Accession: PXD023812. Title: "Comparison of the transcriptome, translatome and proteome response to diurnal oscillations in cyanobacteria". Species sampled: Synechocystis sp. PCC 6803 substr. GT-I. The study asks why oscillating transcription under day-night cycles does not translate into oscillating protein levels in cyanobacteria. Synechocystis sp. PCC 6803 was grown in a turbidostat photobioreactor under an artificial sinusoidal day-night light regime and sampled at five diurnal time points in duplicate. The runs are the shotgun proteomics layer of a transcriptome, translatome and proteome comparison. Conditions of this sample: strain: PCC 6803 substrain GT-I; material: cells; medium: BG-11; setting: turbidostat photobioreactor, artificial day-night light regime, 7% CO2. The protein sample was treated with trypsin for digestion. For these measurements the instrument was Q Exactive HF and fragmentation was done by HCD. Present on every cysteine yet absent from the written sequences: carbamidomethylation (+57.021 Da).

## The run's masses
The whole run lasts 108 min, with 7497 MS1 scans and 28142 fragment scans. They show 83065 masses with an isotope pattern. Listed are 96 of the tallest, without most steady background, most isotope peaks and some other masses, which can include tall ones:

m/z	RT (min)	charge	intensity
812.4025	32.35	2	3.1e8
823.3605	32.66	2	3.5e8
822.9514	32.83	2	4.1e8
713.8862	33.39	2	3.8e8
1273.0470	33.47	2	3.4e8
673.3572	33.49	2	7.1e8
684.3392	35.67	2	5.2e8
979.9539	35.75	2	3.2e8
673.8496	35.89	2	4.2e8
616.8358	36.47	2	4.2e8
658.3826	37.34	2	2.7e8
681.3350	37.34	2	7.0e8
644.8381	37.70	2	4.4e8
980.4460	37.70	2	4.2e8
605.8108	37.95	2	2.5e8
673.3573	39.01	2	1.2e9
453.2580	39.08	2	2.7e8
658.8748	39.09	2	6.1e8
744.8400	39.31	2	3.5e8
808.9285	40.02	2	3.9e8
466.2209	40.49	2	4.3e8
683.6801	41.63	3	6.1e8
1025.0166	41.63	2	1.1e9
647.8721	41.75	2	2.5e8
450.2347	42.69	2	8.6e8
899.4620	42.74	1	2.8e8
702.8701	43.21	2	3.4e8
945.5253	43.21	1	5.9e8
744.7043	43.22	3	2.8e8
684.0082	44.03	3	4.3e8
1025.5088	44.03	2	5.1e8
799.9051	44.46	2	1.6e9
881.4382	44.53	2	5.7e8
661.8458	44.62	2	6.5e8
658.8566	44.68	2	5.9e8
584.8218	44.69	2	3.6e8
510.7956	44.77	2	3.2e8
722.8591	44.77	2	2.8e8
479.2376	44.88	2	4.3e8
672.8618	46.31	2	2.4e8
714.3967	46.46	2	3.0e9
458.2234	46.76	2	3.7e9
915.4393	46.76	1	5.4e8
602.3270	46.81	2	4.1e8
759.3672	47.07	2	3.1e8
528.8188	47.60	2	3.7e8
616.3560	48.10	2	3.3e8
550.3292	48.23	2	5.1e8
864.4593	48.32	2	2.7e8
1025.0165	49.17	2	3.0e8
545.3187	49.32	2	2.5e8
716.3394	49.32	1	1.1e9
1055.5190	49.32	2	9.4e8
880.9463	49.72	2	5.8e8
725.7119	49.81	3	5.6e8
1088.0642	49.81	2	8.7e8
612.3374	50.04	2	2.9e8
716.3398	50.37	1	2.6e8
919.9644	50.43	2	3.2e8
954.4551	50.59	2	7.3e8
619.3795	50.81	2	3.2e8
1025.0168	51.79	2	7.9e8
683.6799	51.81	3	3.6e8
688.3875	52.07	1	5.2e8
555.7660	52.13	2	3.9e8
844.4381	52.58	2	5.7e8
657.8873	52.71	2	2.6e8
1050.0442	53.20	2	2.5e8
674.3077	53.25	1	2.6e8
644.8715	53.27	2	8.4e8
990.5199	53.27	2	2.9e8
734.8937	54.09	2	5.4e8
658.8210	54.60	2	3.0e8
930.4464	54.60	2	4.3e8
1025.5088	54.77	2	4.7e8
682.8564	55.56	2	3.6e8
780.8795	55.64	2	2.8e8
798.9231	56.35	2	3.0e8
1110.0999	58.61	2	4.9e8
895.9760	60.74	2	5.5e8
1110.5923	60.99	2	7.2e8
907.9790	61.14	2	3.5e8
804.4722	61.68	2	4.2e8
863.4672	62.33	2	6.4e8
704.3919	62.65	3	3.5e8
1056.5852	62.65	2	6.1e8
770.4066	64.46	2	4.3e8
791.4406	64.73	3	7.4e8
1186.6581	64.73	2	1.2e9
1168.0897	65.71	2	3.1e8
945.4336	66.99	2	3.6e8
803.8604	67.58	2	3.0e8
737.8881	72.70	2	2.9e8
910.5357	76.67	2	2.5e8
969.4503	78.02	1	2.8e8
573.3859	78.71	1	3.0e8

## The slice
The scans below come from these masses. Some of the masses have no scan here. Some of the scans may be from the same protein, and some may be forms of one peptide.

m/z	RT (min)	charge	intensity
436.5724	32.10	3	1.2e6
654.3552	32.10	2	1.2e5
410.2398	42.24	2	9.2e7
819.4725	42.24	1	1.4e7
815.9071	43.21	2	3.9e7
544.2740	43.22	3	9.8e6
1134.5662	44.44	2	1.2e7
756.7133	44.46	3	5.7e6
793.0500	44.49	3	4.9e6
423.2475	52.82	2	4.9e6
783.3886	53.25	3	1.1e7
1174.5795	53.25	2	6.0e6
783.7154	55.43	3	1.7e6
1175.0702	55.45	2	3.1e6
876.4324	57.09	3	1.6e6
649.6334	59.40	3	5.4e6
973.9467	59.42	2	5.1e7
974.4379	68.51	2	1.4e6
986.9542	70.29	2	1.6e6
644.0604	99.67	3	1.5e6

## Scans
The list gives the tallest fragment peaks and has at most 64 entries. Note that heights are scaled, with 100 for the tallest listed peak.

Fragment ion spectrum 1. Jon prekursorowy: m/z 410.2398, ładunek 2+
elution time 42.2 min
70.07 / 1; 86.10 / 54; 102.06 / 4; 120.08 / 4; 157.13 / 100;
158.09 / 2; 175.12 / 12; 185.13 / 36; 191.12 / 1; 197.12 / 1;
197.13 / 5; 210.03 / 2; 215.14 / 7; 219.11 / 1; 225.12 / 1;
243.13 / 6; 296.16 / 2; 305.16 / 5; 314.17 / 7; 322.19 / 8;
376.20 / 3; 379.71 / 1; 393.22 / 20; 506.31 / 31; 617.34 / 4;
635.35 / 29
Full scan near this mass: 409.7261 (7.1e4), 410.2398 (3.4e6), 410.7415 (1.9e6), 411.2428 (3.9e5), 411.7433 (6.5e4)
Rank 1: ALELAFR - very strong
From: Phycobiliprotein ApcE (apcE, Q55544)
Peak assignments: y1+ 175.12, y2+ 322.19, y3+ 393.22, y4+ 506.31, y5+ 635.35, b2+ 185.13, b3+ 314.17, y1-NH3+ 158.09, y2-NH3+ 305.16, y3-NH3+ 376.20, y5-H2O+ 617.34, b3-H2O+ 296.16, a2+ 157.13, int AF-CO 191.12, int LE-CO 215.14, int AF 219.11, int LE-H2O 225.12, int LE 243.13, L/I immonium 86.10, E immonium 102.06, F immonium 120.08

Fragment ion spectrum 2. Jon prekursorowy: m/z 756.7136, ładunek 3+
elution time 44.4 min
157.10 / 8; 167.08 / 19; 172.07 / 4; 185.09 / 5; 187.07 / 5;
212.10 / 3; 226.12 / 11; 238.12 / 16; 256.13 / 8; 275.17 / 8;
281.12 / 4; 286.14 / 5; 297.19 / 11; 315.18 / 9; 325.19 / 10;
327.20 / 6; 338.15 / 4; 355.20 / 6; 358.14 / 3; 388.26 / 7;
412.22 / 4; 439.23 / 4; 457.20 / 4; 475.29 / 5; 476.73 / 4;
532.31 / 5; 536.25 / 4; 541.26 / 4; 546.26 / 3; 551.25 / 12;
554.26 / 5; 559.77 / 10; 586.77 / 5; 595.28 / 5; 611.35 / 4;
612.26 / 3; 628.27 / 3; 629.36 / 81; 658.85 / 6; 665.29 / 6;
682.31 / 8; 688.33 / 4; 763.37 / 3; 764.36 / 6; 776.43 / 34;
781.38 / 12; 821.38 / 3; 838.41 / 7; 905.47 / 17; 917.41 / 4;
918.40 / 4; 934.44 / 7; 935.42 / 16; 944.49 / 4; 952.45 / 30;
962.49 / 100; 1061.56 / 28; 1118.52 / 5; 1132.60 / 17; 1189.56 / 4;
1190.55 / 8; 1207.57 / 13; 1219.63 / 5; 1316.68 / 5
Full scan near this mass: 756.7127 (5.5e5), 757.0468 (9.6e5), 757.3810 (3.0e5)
Rank 1: GPAVNN(deam)QVGNPSAVGEFPGSLGAK - strong; else GPAVN(deam)NQVGNPSAVGEFPGSLGAK - very weak
The doubt is over which residue is modified.
From: Phycobiliprotein ApcE (apcE, Q55544)
Peak assignments under the best match: y3+ 275.17, y4+ 388.26, y5+ 475.29, y6+ 532.31, y7+ 629.36, y7++ 315.18, y8+ 776.43, y9+ 905.47, y10+ 962.49, y11+ 1061.56, y12+ 1132.60, y13+ 1219.63, y14+ 1316.68, y14++ 658.85, b3+ 226.12, b4+ 325.19, b5+ 439.23, b6+ 554.26, b7+ 682.31, b8+ 781.38, b9+ 838.41, b10+ 952.45, b13+ 1207.57, y7-H2O+ 611.35, y10-H2O+ 944.49, b6-H2O+ 536.25, b7-NH3+ 665.29, b8-H2O+ 763.37, b8-NH3+ 764.36, b9-NH3+ 821.38, b10-H2O+ 934.44, b10-NH3+ 935.42, b12-H2O+ 1118.52, b13-H2O+ 1189.56, b13-NH3+ 1190.55, a4+ 297.19, int VG 157.10, int PS-H2O 167.08, int GN 172.07, int PS 185.09, int GE 187.07, int NP 212.10, int PSA-H2O 238.12, int PSA 256.13, int VGE 286.14, int PSAV 355.20, int NN(deam)Q 358.14, int PSAVG 412.22, int VNN(deam)Q 457.20, int PSAVGE 541.26

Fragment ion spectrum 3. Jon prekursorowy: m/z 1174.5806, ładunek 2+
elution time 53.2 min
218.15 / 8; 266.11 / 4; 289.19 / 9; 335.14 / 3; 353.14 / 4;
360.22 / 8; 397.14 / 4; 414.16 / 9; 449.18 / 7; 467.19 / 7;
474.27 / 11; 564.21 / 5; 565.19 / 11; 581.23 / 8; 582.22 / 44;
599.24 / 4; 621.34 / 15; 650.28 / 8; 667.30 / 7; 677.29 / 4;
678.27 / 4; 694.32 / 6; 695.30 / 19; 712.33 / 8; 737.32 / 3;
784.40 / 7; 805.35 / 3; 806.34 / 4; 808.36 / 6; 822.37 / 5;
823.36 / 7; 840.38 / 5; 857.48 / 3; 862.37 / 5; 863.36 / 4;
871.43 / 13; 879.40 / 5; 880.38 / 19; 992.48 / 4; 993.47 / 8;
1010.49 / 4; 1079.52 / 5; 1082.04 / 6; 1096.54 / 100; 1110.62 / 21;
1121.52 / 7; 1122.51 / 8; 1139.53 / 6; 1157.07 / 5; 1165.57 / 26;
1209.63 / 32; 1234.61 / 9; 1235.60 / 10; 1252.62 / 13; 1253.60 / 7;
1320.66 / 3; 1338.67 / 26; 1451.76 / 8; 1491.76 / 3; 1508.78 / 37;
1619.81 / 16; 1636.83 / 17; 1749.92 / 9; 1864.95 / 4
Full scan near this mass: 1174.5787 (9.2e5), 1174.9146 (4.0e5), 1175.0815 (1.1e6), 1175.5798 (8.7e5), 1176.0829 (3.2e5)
Rank 1: QGPSNDIQGLELPQSYFNAAAK - very strong
From: Phycobiliprotein ApcE (apcE, Q55544)
Peak assignments: y2+ 218.15, y3+ 289.19, y4+ 360.22, y5+ 474.27, y6+ 621.34, y7+ 784.40, y8+ 871.43, y10+ 1096.54, y11+ 1209.63, y12+ 1338.67, y13+ 1451.76, y14+ 1508.78, y15+ 1636.83, y16+ 1749.92, y17+ 1864.95, y20++ 1082.04, b6+ 599.24, b7+ 712.33, b8+ 840.38, b10+ 1010.49, b11+ 1139.53, b12+ 1252.62, y10-NH3+ 1079.52, y12-H2O+ 1320.66, y14-NH3+ 1491.76, y15-NH3+ 1619.81, b3-NH3+ 266.11, b4-NH3+ 353.14, b5-NH3+ 467.19, b6-H2O+ 581.23, b6-NH3+ 582.22, b7-H2O+ 694.32, b7-NH3+ 695.30, b8-H2O+ 822.37, b8-NH3+ 823.36, b9-H2O+ 879.40, b9-NH3+ 880.38, b10-H2O+ 992.48, b10-NH3+ 993.47, b11-H2O+ 1121.52, b11-NH3+ 1122.51, b12-H2O+ 1234.61, b12-NH3+ 1235.60, prec-H2O++ 1165.57, int PSND 414.16, int PQSYFN 737.32

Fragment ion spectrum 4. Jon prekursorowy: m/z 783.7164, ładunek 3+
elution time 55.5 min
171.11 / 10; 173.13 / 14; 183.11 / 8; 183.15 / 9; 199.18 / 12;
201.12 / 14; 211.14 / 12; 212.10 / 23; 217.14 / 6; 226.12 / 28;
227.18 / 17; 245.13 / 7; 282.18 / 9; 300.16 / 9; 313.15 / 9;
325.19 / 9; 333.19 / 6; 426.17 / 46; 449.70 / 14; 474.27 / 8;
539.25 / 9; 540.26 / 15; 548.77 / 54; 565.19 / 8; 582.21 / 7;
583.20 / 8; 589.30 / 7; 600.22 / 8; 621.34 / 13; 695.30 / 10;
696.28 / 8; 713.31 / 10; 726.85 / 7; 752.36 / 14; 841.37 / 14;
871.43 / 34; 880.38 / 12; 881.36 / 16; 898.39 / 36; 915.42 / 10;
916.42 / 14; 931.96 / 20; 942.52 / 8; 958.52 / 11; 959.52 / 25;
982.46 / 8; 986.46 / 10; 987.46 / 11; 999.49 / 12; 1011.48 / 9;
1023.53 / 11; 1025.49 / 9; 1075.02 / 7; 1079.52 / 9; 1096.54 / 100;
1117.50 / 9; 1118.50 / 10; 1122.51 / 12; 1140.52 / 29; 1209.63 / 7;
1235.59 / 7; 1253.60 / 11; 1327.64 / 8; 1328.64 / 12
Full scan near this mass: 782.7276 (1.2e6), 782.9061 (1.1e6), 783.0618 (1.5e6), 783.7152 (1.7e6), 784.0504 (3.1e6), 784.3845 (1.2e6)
Compared with scan 3, the neutral mass is about 0.98 Da heavier. Shared peaks include that scan's y5+, y6+, y8+, y10+ and y11+. Moved by the same mass: scan 3's b6+ to 600.22, b7+ to 713.31, b8+ to 841.37, b10+ to 1011.48, b11+ to 1140.52.
Rank 1: QGPSN(deam)DIQGLELPQSYFNAAAK - strong
From: Phycobiliprotein ApcE (apcE, Q55544)
Peak assignments: y5+ 474.27, y6+ 621.34, y8+ 871.43, y9+ 999.49, y10+ 1096.54, y10++ 548.77, y11+ 1209.63, b6+ 600.22, b7+ 713.31, b8+ 841.37, b9+ 898.39, b10+ 1011.48, b11+ 1140.52, b12+ 1253.60, y2-NH3+ 201.12, y9-NH3+ 982.46, y10-NH3+ 1079.52, y10-NH3++ 540.26, y19-NH3++ 1025.49, b6-H2O+ 582.21, b6-NH3+ 583.20, b7-H2O+ 695.30, b7-NH3+ 696.28, b9-H2O+ 880.38, b9-NH3+ 881.36, b11-H2O+ 1122.51, b12-H2O+ 1235.59, int GL 171.11, int LP-CO 183.15, int LP 211.14, int PQ 226.12, int GLE 300.16, int PQS 313.15

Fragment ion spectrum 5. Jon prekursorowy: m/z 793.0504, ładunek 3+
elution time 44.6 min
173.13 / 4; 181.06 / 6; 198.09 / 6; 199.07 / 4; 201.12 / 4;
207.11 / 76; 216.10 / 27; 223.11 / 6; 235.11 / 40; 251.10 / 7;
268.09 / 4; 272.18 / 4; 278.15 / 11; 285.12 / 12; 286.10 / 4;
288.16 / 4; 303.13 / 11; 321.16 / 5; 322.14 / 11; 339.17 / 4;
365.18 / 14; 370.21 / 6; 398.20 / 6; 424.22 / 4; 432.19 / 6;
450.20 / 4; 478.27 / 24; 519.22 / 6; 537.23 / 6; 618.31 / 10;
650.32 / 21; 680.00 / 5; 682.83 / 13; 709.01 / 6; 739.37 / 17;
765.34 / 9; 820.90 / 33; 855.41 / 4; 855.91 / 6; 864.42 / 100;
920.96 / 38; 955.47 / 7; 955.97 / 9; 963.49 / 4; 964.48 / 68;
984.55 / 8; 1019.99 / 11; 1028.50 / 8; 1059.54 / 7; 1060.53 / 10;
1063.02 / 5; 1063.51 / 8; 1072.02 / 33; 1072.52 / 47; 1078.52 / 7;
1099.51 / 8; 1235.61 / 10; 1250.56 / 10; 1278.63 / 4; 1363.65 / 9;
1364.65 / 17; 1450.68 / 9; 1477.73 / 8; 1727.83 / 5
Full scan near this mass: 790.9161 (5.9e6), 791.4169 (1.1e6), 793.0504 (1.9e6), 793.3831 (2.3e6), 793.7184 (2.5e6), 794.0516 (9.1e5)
Rank 1: AYSQSISYLESQVRN(deam)GDISMK - very strong
From: Phycobiliprotein ApcE (apcE, Q55544)
Peak assignments: y2+ 278.15, y3+ 365.18, y4+ 478.27, y7+ 765.34, y11+ 1235.61, y11++ 618.31, y12+ 1364.65, y12++ 682.83, y13+ 1477.73, y13++ 739.37, y14++ 820.90, y16++ 920.96, y17++ 964.48, y18++ 1028.50, y19++ 1072.02, b2+ 235.11, b3+ 322.14, b4+ 450.20, b5+ 537.23, b6+ 650.32, b15+ 1727.83, b15++ 864.42, y17-H2O++ 955.47, y18-NH3++ 1019.99, y19-H2O++ 1063.02, y19-NH3++ 1063.51, b4-H2O+ 432.19, b5-H2O+ 519.22, b15-H2O++ 855.41, a2+ 207.11, int SI-CO 173.13, int SQ-H2O 198.09, int SI 201.12, int SQ 216.10, int YS-CO 223.11, int YS 251.10, int SQS-H2O 285.12, int SIS 288.16, int SQS 303.13, b15-H2O++ M+1 855.91, y17-H2O++ M+1 955.97, y19++ M+1 1072.52

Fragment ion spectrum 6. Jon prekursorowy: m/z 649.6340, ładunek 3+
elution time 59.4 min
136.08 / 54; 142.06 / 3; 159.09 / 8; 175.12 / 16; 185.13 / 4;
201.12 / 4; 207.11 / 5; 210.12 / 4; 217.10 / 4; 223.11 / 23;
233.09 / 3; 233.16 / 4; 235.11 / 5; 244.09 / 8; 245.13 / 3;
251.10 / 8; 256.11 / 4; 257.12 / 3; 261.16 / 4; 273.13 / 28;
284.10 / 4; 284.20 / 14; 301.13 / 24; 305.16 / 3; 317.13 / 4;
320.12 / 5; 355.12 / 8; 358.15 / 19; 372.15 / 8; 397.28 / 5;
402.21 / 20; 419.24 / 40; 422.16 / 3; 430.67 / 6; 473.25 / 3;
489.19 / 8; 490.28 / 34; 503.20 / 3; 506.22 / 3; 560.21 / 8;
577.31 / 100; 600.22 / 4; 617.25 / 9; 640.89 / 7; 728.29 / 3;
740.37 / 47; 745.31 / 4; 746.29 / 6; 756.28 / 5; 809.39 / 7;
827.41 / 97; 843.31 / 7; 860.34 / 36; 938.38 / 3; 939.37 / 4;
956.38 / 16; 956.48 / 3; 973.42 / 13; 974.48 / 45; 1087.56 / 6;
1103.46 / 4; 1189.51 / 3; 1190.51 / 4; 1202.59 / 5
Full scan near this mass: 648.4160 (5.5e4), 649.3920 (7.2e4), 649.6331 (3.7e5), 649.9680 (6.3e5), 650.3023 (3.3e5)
Rank 1: NWGMQQDLFSYSAPFR - very strong
From: Phycobiliprotein ApcE (apcE, Q55544)
Peak assignments: y1+ 175.12, y3+ 419.24, y3++ 210.12, y4+ 490.28, y5+ 577.31, y6+ 740.37, y7+ 827.41, y8+ 974.48, y9+ 1087.56, y10+ 1202.59, b2+ 301.13, b3+ 358.15, b4+ 489.19, b5+ 617.25, b6+ 745.31, b7+ 860.34, b8+ 973.42, y2-NH3+ 305.16, y3-NH3+ 402.21, y4-NH3+ 473.25, y7-H2O+ 809.39, b2-NH3+ 284.10, b5-NH3+ 600.22, b6-NH3+ 728.29, b7-NH3+ 843.31, b9-NH3+ 1103.46, b10-H2O+ 1189.51, a2+ 273.13, int FS-CO 207.11, int FS-H2O 217.10, int SY-CO 223.11, int SY-H2O 233.09, int LF-CO 233.16, int FS 235.11, int QD 244.09, int PF 245.13, int SY 251.10, int QQ 257.12, int LF 261.16, int GMQ 317.13, int QQD 372.15, int MQQD 503.20, Y immonium 136.08, W immonium 159.09, b10-H2O+ M+1 1190.51

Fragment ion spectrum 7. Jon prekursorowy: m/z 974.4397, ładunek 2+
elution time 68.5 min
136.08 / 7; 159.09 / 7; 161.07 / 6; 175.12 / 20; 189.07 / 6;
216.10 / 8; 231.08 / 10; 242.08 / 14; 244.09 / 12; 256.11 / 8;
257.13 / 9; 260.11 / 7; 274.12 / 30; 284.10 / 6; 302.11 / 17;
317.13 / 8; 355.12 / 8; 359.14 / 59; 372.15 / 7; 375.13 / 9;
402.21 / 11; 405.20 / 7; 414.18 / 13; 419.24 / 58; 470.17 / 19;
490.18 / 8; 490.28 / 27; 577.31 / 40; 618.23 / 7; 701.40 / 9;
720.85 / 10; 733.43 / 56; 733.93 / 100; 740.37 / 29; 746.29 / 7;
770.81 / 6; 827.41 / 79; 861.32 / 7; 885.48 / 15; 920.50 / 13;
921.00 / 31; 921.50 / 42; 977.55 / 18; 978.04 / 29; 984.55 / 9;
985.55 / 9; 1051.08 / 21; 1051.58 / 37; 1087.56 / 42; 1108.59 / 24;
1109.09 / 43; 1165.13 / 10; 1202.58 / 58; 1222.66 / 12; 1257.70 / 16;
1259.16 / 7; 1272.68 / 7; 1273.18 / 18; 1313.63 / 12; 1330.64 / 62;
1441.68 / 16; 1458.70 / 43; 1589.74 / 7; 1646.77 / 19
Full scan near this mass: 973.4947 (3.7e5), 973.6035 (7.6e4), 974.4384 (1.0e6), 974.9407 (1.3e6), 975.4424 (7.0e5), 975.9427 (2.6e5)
Compared with scan 6, the neutral mass is about 0.98 Da heavier. Recurring here: scan 6's y1+, y3+, y4+, y5+, y6+, y7+, y9+ and y10+. Moved by the same mass: scan 6's b2+ to 302.11, b3+ to 359.14, b4+ to 490.18, b5+ to 618.23, b6+ to 746.29.
Rank 1: N(deam)WGMQQDLFSYSAPFR - very strong
From: Phycobiliprotein ApcE (apcE, Q55544)
Peak assignments: y1+ 175.12, y3+ 419.24, y4+ 490.28, y5+ 577.31, y6+ 740.37, y7+ 827.41, y9+ 1087.56, y10+ 1202.58, y11+ 1330.64, y12+ 1458.70, y13+ 1589.74, y14+ 1646.77, b2+ 302.11, b3+ 359.14, b4+ 490.18, b5+ 618.23, b6+ 746.29, b7+ 861.32, y3-NH3+ 402.21, y11-NH3+ 1313.63, y12-NH3+ 1441.68, y12-H2O++ 720.85, b2-H2O+ 284.10, a2+ 274.12, int GM-CO 161.07, int GM 189.07, int QD-CO 216.10, int QD 244.09, int QQ 257.13, int MQ 260.11, int GMQ 317.13, int QQD 372.15, Y immonium 136.08, W immonium 159.09

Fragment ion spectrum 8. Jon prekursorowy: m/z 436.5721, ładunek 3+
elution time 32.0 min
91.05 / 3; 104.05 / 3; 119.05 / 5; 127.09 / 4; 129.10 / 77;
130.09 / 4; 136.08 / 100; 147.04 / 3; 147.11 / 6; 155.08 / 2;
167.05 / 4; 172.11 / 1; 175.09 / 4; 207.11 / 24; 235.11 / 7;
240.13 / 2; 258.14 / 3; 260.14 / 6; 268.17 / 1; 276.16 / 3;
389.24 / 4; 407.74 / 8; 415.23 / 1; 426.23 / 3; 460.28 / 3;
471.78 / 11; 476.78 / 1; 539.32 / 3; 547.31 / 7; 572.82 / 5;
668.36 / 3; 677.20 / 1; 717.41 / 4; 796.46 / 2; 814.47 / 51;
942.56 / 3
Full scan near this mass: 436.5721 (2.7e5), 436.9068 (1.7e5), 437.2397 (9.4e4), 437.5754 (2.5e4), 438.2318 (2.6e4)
Rank 1: YAMKPGLSALEK - very strong
From: Phycobiliprotein ApcE (apcE, Q55544)
Peak assignments: y1+ 147.11, y2+ 276.16, y3+ 389.24, y4+ 460.28, y5+ 547.31, y7+ 717.41, y8+ 814.47, y8++ 407.74, y9+ 942.56, y9++ 471.78, y11++ 572.82, b2+ 235.11, y1-H2O+ 129.10, y1-NH3+ 130.09, y2-H2O+ 258.14, y8-H2O+ 796.46, a2+ 207.11, int PG-CO 127.09, int PG 155.08, int MK 260.14, int PGL 268.17, int PGLSA 426.23, int PGLSAL 539.32, M immonium 104.05, Y immonium 136.08

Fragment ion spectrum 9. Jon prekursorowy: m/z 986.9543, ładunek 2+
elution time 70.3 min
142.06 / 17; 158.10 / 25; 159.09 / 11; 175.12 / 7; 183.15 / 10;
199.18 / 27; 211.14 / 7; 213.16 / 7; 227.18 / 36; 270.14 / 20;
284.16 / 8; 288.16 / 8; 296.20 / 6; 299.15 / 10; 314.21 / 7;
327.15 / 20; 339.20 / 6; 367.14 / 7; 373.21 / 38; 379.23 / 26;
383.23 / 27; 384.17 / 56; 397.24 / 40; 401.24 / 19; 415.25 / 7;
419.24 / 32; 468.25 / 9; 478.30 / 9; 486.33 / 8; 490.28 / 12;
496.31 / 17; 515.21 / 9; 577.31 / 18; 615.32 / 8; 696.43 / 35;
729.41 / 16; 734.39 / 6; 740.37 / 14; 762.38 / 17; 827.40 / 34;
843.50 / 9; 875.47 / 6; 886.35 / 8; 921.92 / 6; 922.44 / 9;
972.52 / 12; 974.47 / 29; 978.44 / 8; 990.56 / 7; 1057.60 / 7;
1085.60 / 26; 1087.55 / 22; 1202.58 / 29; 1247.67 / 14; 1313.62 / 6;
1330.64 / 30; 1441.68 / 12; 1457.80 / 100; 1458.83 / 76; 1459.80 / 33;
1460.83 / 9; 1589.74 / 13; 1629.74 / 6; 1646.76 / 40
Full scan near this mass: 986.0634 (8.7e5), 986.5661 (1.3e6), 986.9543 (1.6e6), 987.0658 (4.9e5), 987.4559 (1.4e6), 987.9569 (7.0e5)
Against scan 6, the neutral mass is about 26.01 Da heavier. Recurring here: scan 6's y3+, y4+, y5+, y6+, y7+, y8+, y9+ and y10+. Shifted by that mass: scan 6's b2+ to 327.15, b3+ to 384.17, b4+ to 515.21, b7+ to 886.35.
Rank 1: (+26)-NWGMQQDLFSYSAPFR - strong
From: Phycobiliprotein ApcE (apcE, Q55544)
Peak assignments: y1+ 175.12, y3+ 419.24, y4+ 490.28, y5+ 577.31, y6+ 740.37, y7+ 827.40, y8+ 974.47, y9+ 1087.55, y10+ 1202.58, y11+ 1330.64, y13+ 1589.74, y14+ 1646.76, b2+ 327.15, b3+ 384.17, b4+ 515.21, b7+ 886.35, y11-NH3+ 1313.62, y12-NH3+ 1441.68, y14-NH3+ 1629.74, b3-NH3+ 367.14, a2+ 299.15, prec-NH3++ 978.44, W immonium 159.09

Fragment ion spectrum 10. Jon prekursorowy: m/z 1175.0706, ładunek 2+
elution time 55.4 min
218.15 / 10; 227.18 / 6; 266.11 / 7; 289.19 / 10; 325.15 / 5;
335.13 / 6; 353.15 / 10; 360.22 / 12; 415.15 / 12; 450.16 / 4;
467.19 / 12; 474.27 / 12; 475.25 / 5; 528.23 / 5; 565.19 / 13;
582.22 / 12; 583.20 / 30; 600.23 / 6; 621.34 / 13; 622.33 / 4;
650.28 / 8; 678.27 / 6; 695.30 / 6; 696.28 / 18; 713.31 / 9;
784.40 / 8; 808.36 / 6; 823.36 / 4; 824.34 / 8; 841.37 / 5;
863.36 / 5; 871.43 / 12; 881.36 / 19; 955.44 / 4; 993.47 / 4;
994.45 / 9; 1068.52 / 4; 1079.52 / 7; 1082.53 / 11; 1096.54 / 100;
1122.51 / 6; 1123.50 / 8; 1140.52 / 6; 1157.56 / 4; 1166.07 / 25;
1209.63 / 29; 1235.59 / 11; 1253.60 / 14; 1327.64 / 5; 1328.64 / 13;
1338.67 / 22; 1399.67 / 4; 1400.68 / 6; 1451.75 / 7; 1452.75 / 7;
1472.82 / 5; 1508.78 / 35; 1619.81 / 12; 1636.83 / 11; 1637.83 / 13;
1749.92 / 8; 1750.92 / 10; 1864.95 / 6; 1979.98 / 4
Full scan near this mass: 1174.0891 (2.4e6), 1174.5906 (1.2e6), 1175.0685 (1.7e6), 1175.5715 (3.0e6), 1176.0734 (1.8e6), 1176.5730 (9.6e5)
The same neutral mass as scan 4, in a different charge state and at about the same time. Recurring here: that scan's b8+, b11+, b12+, y5+, y6+, y8+, y10+ and y11+.
Rank 1: QGPSN(deam)DIQGLELPQSYFNAAAK - strong
From: Phycobiliprotein ApcE (apcE, Q55544)
Peak assignments: y2+ 218.15, y3+ 289.19, y4+ 360.22, y5+ 474.27, y6+ 621.34, y7+ 784.40, y8+ 871.43, y10+ 1096.54, y11+ 1209.63, y12+ 1338.67, y13+ 1451.75, y14+ 1508.78, y15+ 1636.83, y16+ 1749.92, y17+ 1864.95, y18+ 1979.98, y20++ 1082.53, b6+ 600.23, b7+ 713.31, b8+ 841.37, b11+ 1140.52, b12+ 1253.60, y10-NH3+ 1079.52, y15-NH3+ 1619.81, b3-NH3+ 266.11, b4-NH3+ 353.15, b5-H2O+ 467.19, b6-H2O+ 582.22, b6-NH3+ 583.20, b7-H2O+ 695.30, b7-NH3+ 696.28, b8-H2O+ 823.36, b8-NH3+ 824.34, b9-NH3+ 881.36, b10-H2O+ 993.47, b10-NH3+ 994.45, b11-H2O+ 1122.51, b11-NH3+ 1123.50, b12-H2O+ 1235.59, prec-H2O++ 1166.07, int PSN(deam)D 415.15, int PSN(deam)DI 528.23, y13+ M+1 1452.75, y15+ M+1 1637.83, y16+ M+1 1750.92

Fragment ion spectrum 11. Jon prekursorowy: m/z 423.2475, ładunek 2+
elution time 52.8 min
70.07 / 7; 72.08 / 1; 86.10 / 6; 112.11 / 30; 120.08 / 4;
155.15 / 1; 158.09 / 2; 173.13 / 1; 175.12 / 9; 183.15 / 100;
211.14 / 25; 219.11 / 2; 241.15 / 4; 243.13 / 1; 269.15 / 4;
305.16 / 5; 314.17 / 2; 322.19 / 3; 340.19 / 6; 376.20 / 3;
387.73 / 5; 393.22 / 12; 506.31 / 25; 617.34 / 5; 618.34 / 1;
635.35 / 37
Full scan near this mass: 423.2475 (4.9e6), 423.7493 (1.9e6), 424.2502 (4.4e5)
Compared with scan 1, the neutral mass is about 26.02 Da heavier. The peaks in common include scan 1's y1+, y2+, y3+, y4+ and y5+. Moved by the same mass: that scan's b2+ to 211.14, b3+ to 340.19.
Rank 1: (+26)-ALELAFR - moderate
From: Phycobiliprotein ApcE (apcE, Q55544), if the peptide is right
Peak assignments: y1+ 175.12, y2+ 322.19, y3+ 393.22, y4+ 506.31, y5+ 635.35, b2+ 211.14, b3+ 340.19, y1-NH3+ 158.09, y2-NH3+ 305.16, y3-NH3+ 376.20, y5-H2O+ 617.34, a1+ 70.07, a2+ 183.15, int AF 219.11, int LE 243.13, int ELA 314.17, L/I immonium 86.10, F immonium 120.08

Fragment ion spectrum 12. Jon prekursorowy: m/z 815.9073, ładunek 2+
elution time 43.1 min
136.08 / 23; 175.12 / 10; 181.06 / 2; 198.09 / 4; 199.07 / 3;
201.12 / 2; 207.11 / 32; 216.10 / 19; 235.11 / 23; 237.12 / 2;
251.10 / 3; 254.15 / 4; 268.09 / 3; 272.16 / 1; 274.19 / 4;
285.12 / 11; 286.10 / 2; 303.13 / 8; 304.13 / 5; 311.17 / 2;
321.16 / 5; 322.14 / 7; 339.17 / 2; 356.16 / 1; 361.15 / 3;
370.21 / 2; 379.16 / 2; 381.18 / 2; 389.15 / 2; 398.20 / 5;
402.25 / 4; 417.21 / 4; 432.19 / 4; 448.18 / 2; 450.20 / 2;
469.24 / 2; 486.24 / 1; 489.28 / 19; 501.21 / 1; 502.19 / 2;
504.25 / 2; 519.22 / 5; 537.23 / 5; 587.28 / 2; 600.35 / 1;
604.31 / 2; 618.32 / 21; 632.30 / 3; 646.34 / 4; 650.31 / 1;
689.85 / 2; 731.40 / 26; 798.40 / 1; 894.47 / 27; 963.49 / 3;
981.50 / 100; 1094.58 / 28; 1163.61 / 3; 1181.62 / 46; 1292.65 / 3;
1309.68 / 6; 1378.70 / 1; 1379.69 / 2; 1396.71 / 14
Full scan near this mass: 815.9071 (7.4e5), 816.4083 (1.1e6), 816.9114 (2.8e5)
Against scan 5, the neutral mass is about 746.33 Da lighter. Shared peaks include that scan's b2+, b3+, b4+, b5+ and b6+. Moved by the same mass: scan 5's y11+ to 489.28 (y4+ here), y12+ to 618.32 (y5+ here), y13+ to 731.40 (y6+ here).
Rank 1: AYSQSISYLESQVR - very strong
From: Phycobiliprotein ApcE (apcE, Q55544)
Peak assignments: y1+ 175.12, y2+ 274.19, y3+ 402.25, y4+ 489.28, y5+ 618.32, y6+ 731.40, y7+ 894.47, y8+ 981.50, y9+ 1094.58, y10+ 1181.62, y11+ 1309.68, y12+ 1396.71, b2+ 235.11, b3+ 322.14, b4+ 450.20, b5+ 537.23, b6+ 650.31, y8-H2O+ 963.49, y10-H2O+ 1163.61, y11-NH3+ 1292.65, y11-H2O++ 646.34, y12-H2O+ 1378.70, y12-NH3+ 1379.69, y12-H2O++ 689.85, b3-H2O+ 304.13, b4-H2O+ 432.19, b5-H2O+ 519.22, b6-H2O+ 632.30, a2+ 207.11, int SQ-H2O 198.09, int SI 201.12, int SQ 216.10, int YS 251.10, int SQS-H2O 285.12, int SQS 303.13, int YSQ-H2O 361.15, int YSQ 379.16, Y immonium 136.08

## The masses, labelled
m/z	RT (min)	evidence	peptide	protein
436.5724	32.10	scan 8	YAMKPGLSALEK	apcE
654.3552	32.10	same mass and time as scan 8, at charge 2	YAMKPGLSALEK	apcE
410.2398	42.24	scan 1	ALELAFR	apcE
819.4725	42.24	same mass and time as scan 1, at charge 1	ALELAFR	apcE
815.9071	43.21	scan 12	AYSQSISYLESQVR	apcE
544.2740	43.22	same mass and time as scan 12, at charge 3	AYSQSISYLESQVR	apcE
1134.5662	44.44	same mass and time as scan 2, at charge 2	GPAVNN(deam)QVGNPSAVGEFPGSLGAK (site uncertain)	apcE
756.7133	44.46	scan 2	GPAVNN(deam)QVGNPSAVGEFPGSLGAK (site uncertain)	apcE
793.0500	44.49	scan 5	AYSQSISYLESQVRN(deam)GDISMK	apcE
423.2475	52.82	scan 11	(+26)-ALELAFR (uncertain)	apcE, if the peptide is right
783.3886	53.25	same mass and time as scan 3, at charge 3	QGPSNDIQGLELPQSYFNAAAK	apcE
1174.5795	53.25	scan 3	QGPSNDIQGLELPQSYFNAAAK	apcE
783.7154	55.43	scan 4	QGPSN(deam)DIQGLELPQSYFNAAAK	apcE
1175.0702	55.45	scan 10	QGPSN(deam)DIQGLELPQSYFNAAAK	apcE
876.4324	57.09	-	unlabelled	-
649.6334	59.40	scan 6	NWGMQQDLFSYSAPFR	apcE
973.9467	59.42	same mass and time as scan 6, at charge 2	NWGMQQDLFSYSAPFR	apcE
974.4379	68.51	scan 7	N(deam)WGMQQDLFSYSAPFR	apcE
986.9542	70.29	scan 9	(+26)-NWGMQQDLFSYSAPFR	apcE
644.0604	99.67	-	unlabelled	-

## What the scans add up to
- Scans 1, 2, 3, 4, 5, 6, 7, 8, 9, 10 and 12: 7 peptides of Phycobiliprotein ApcE (apcE, Q55544). These scans cover residues 242-263, 267-278, 297-317, 342-348, 410-425 and 488-511 of its 896 residues. Scan 11 may belong here too.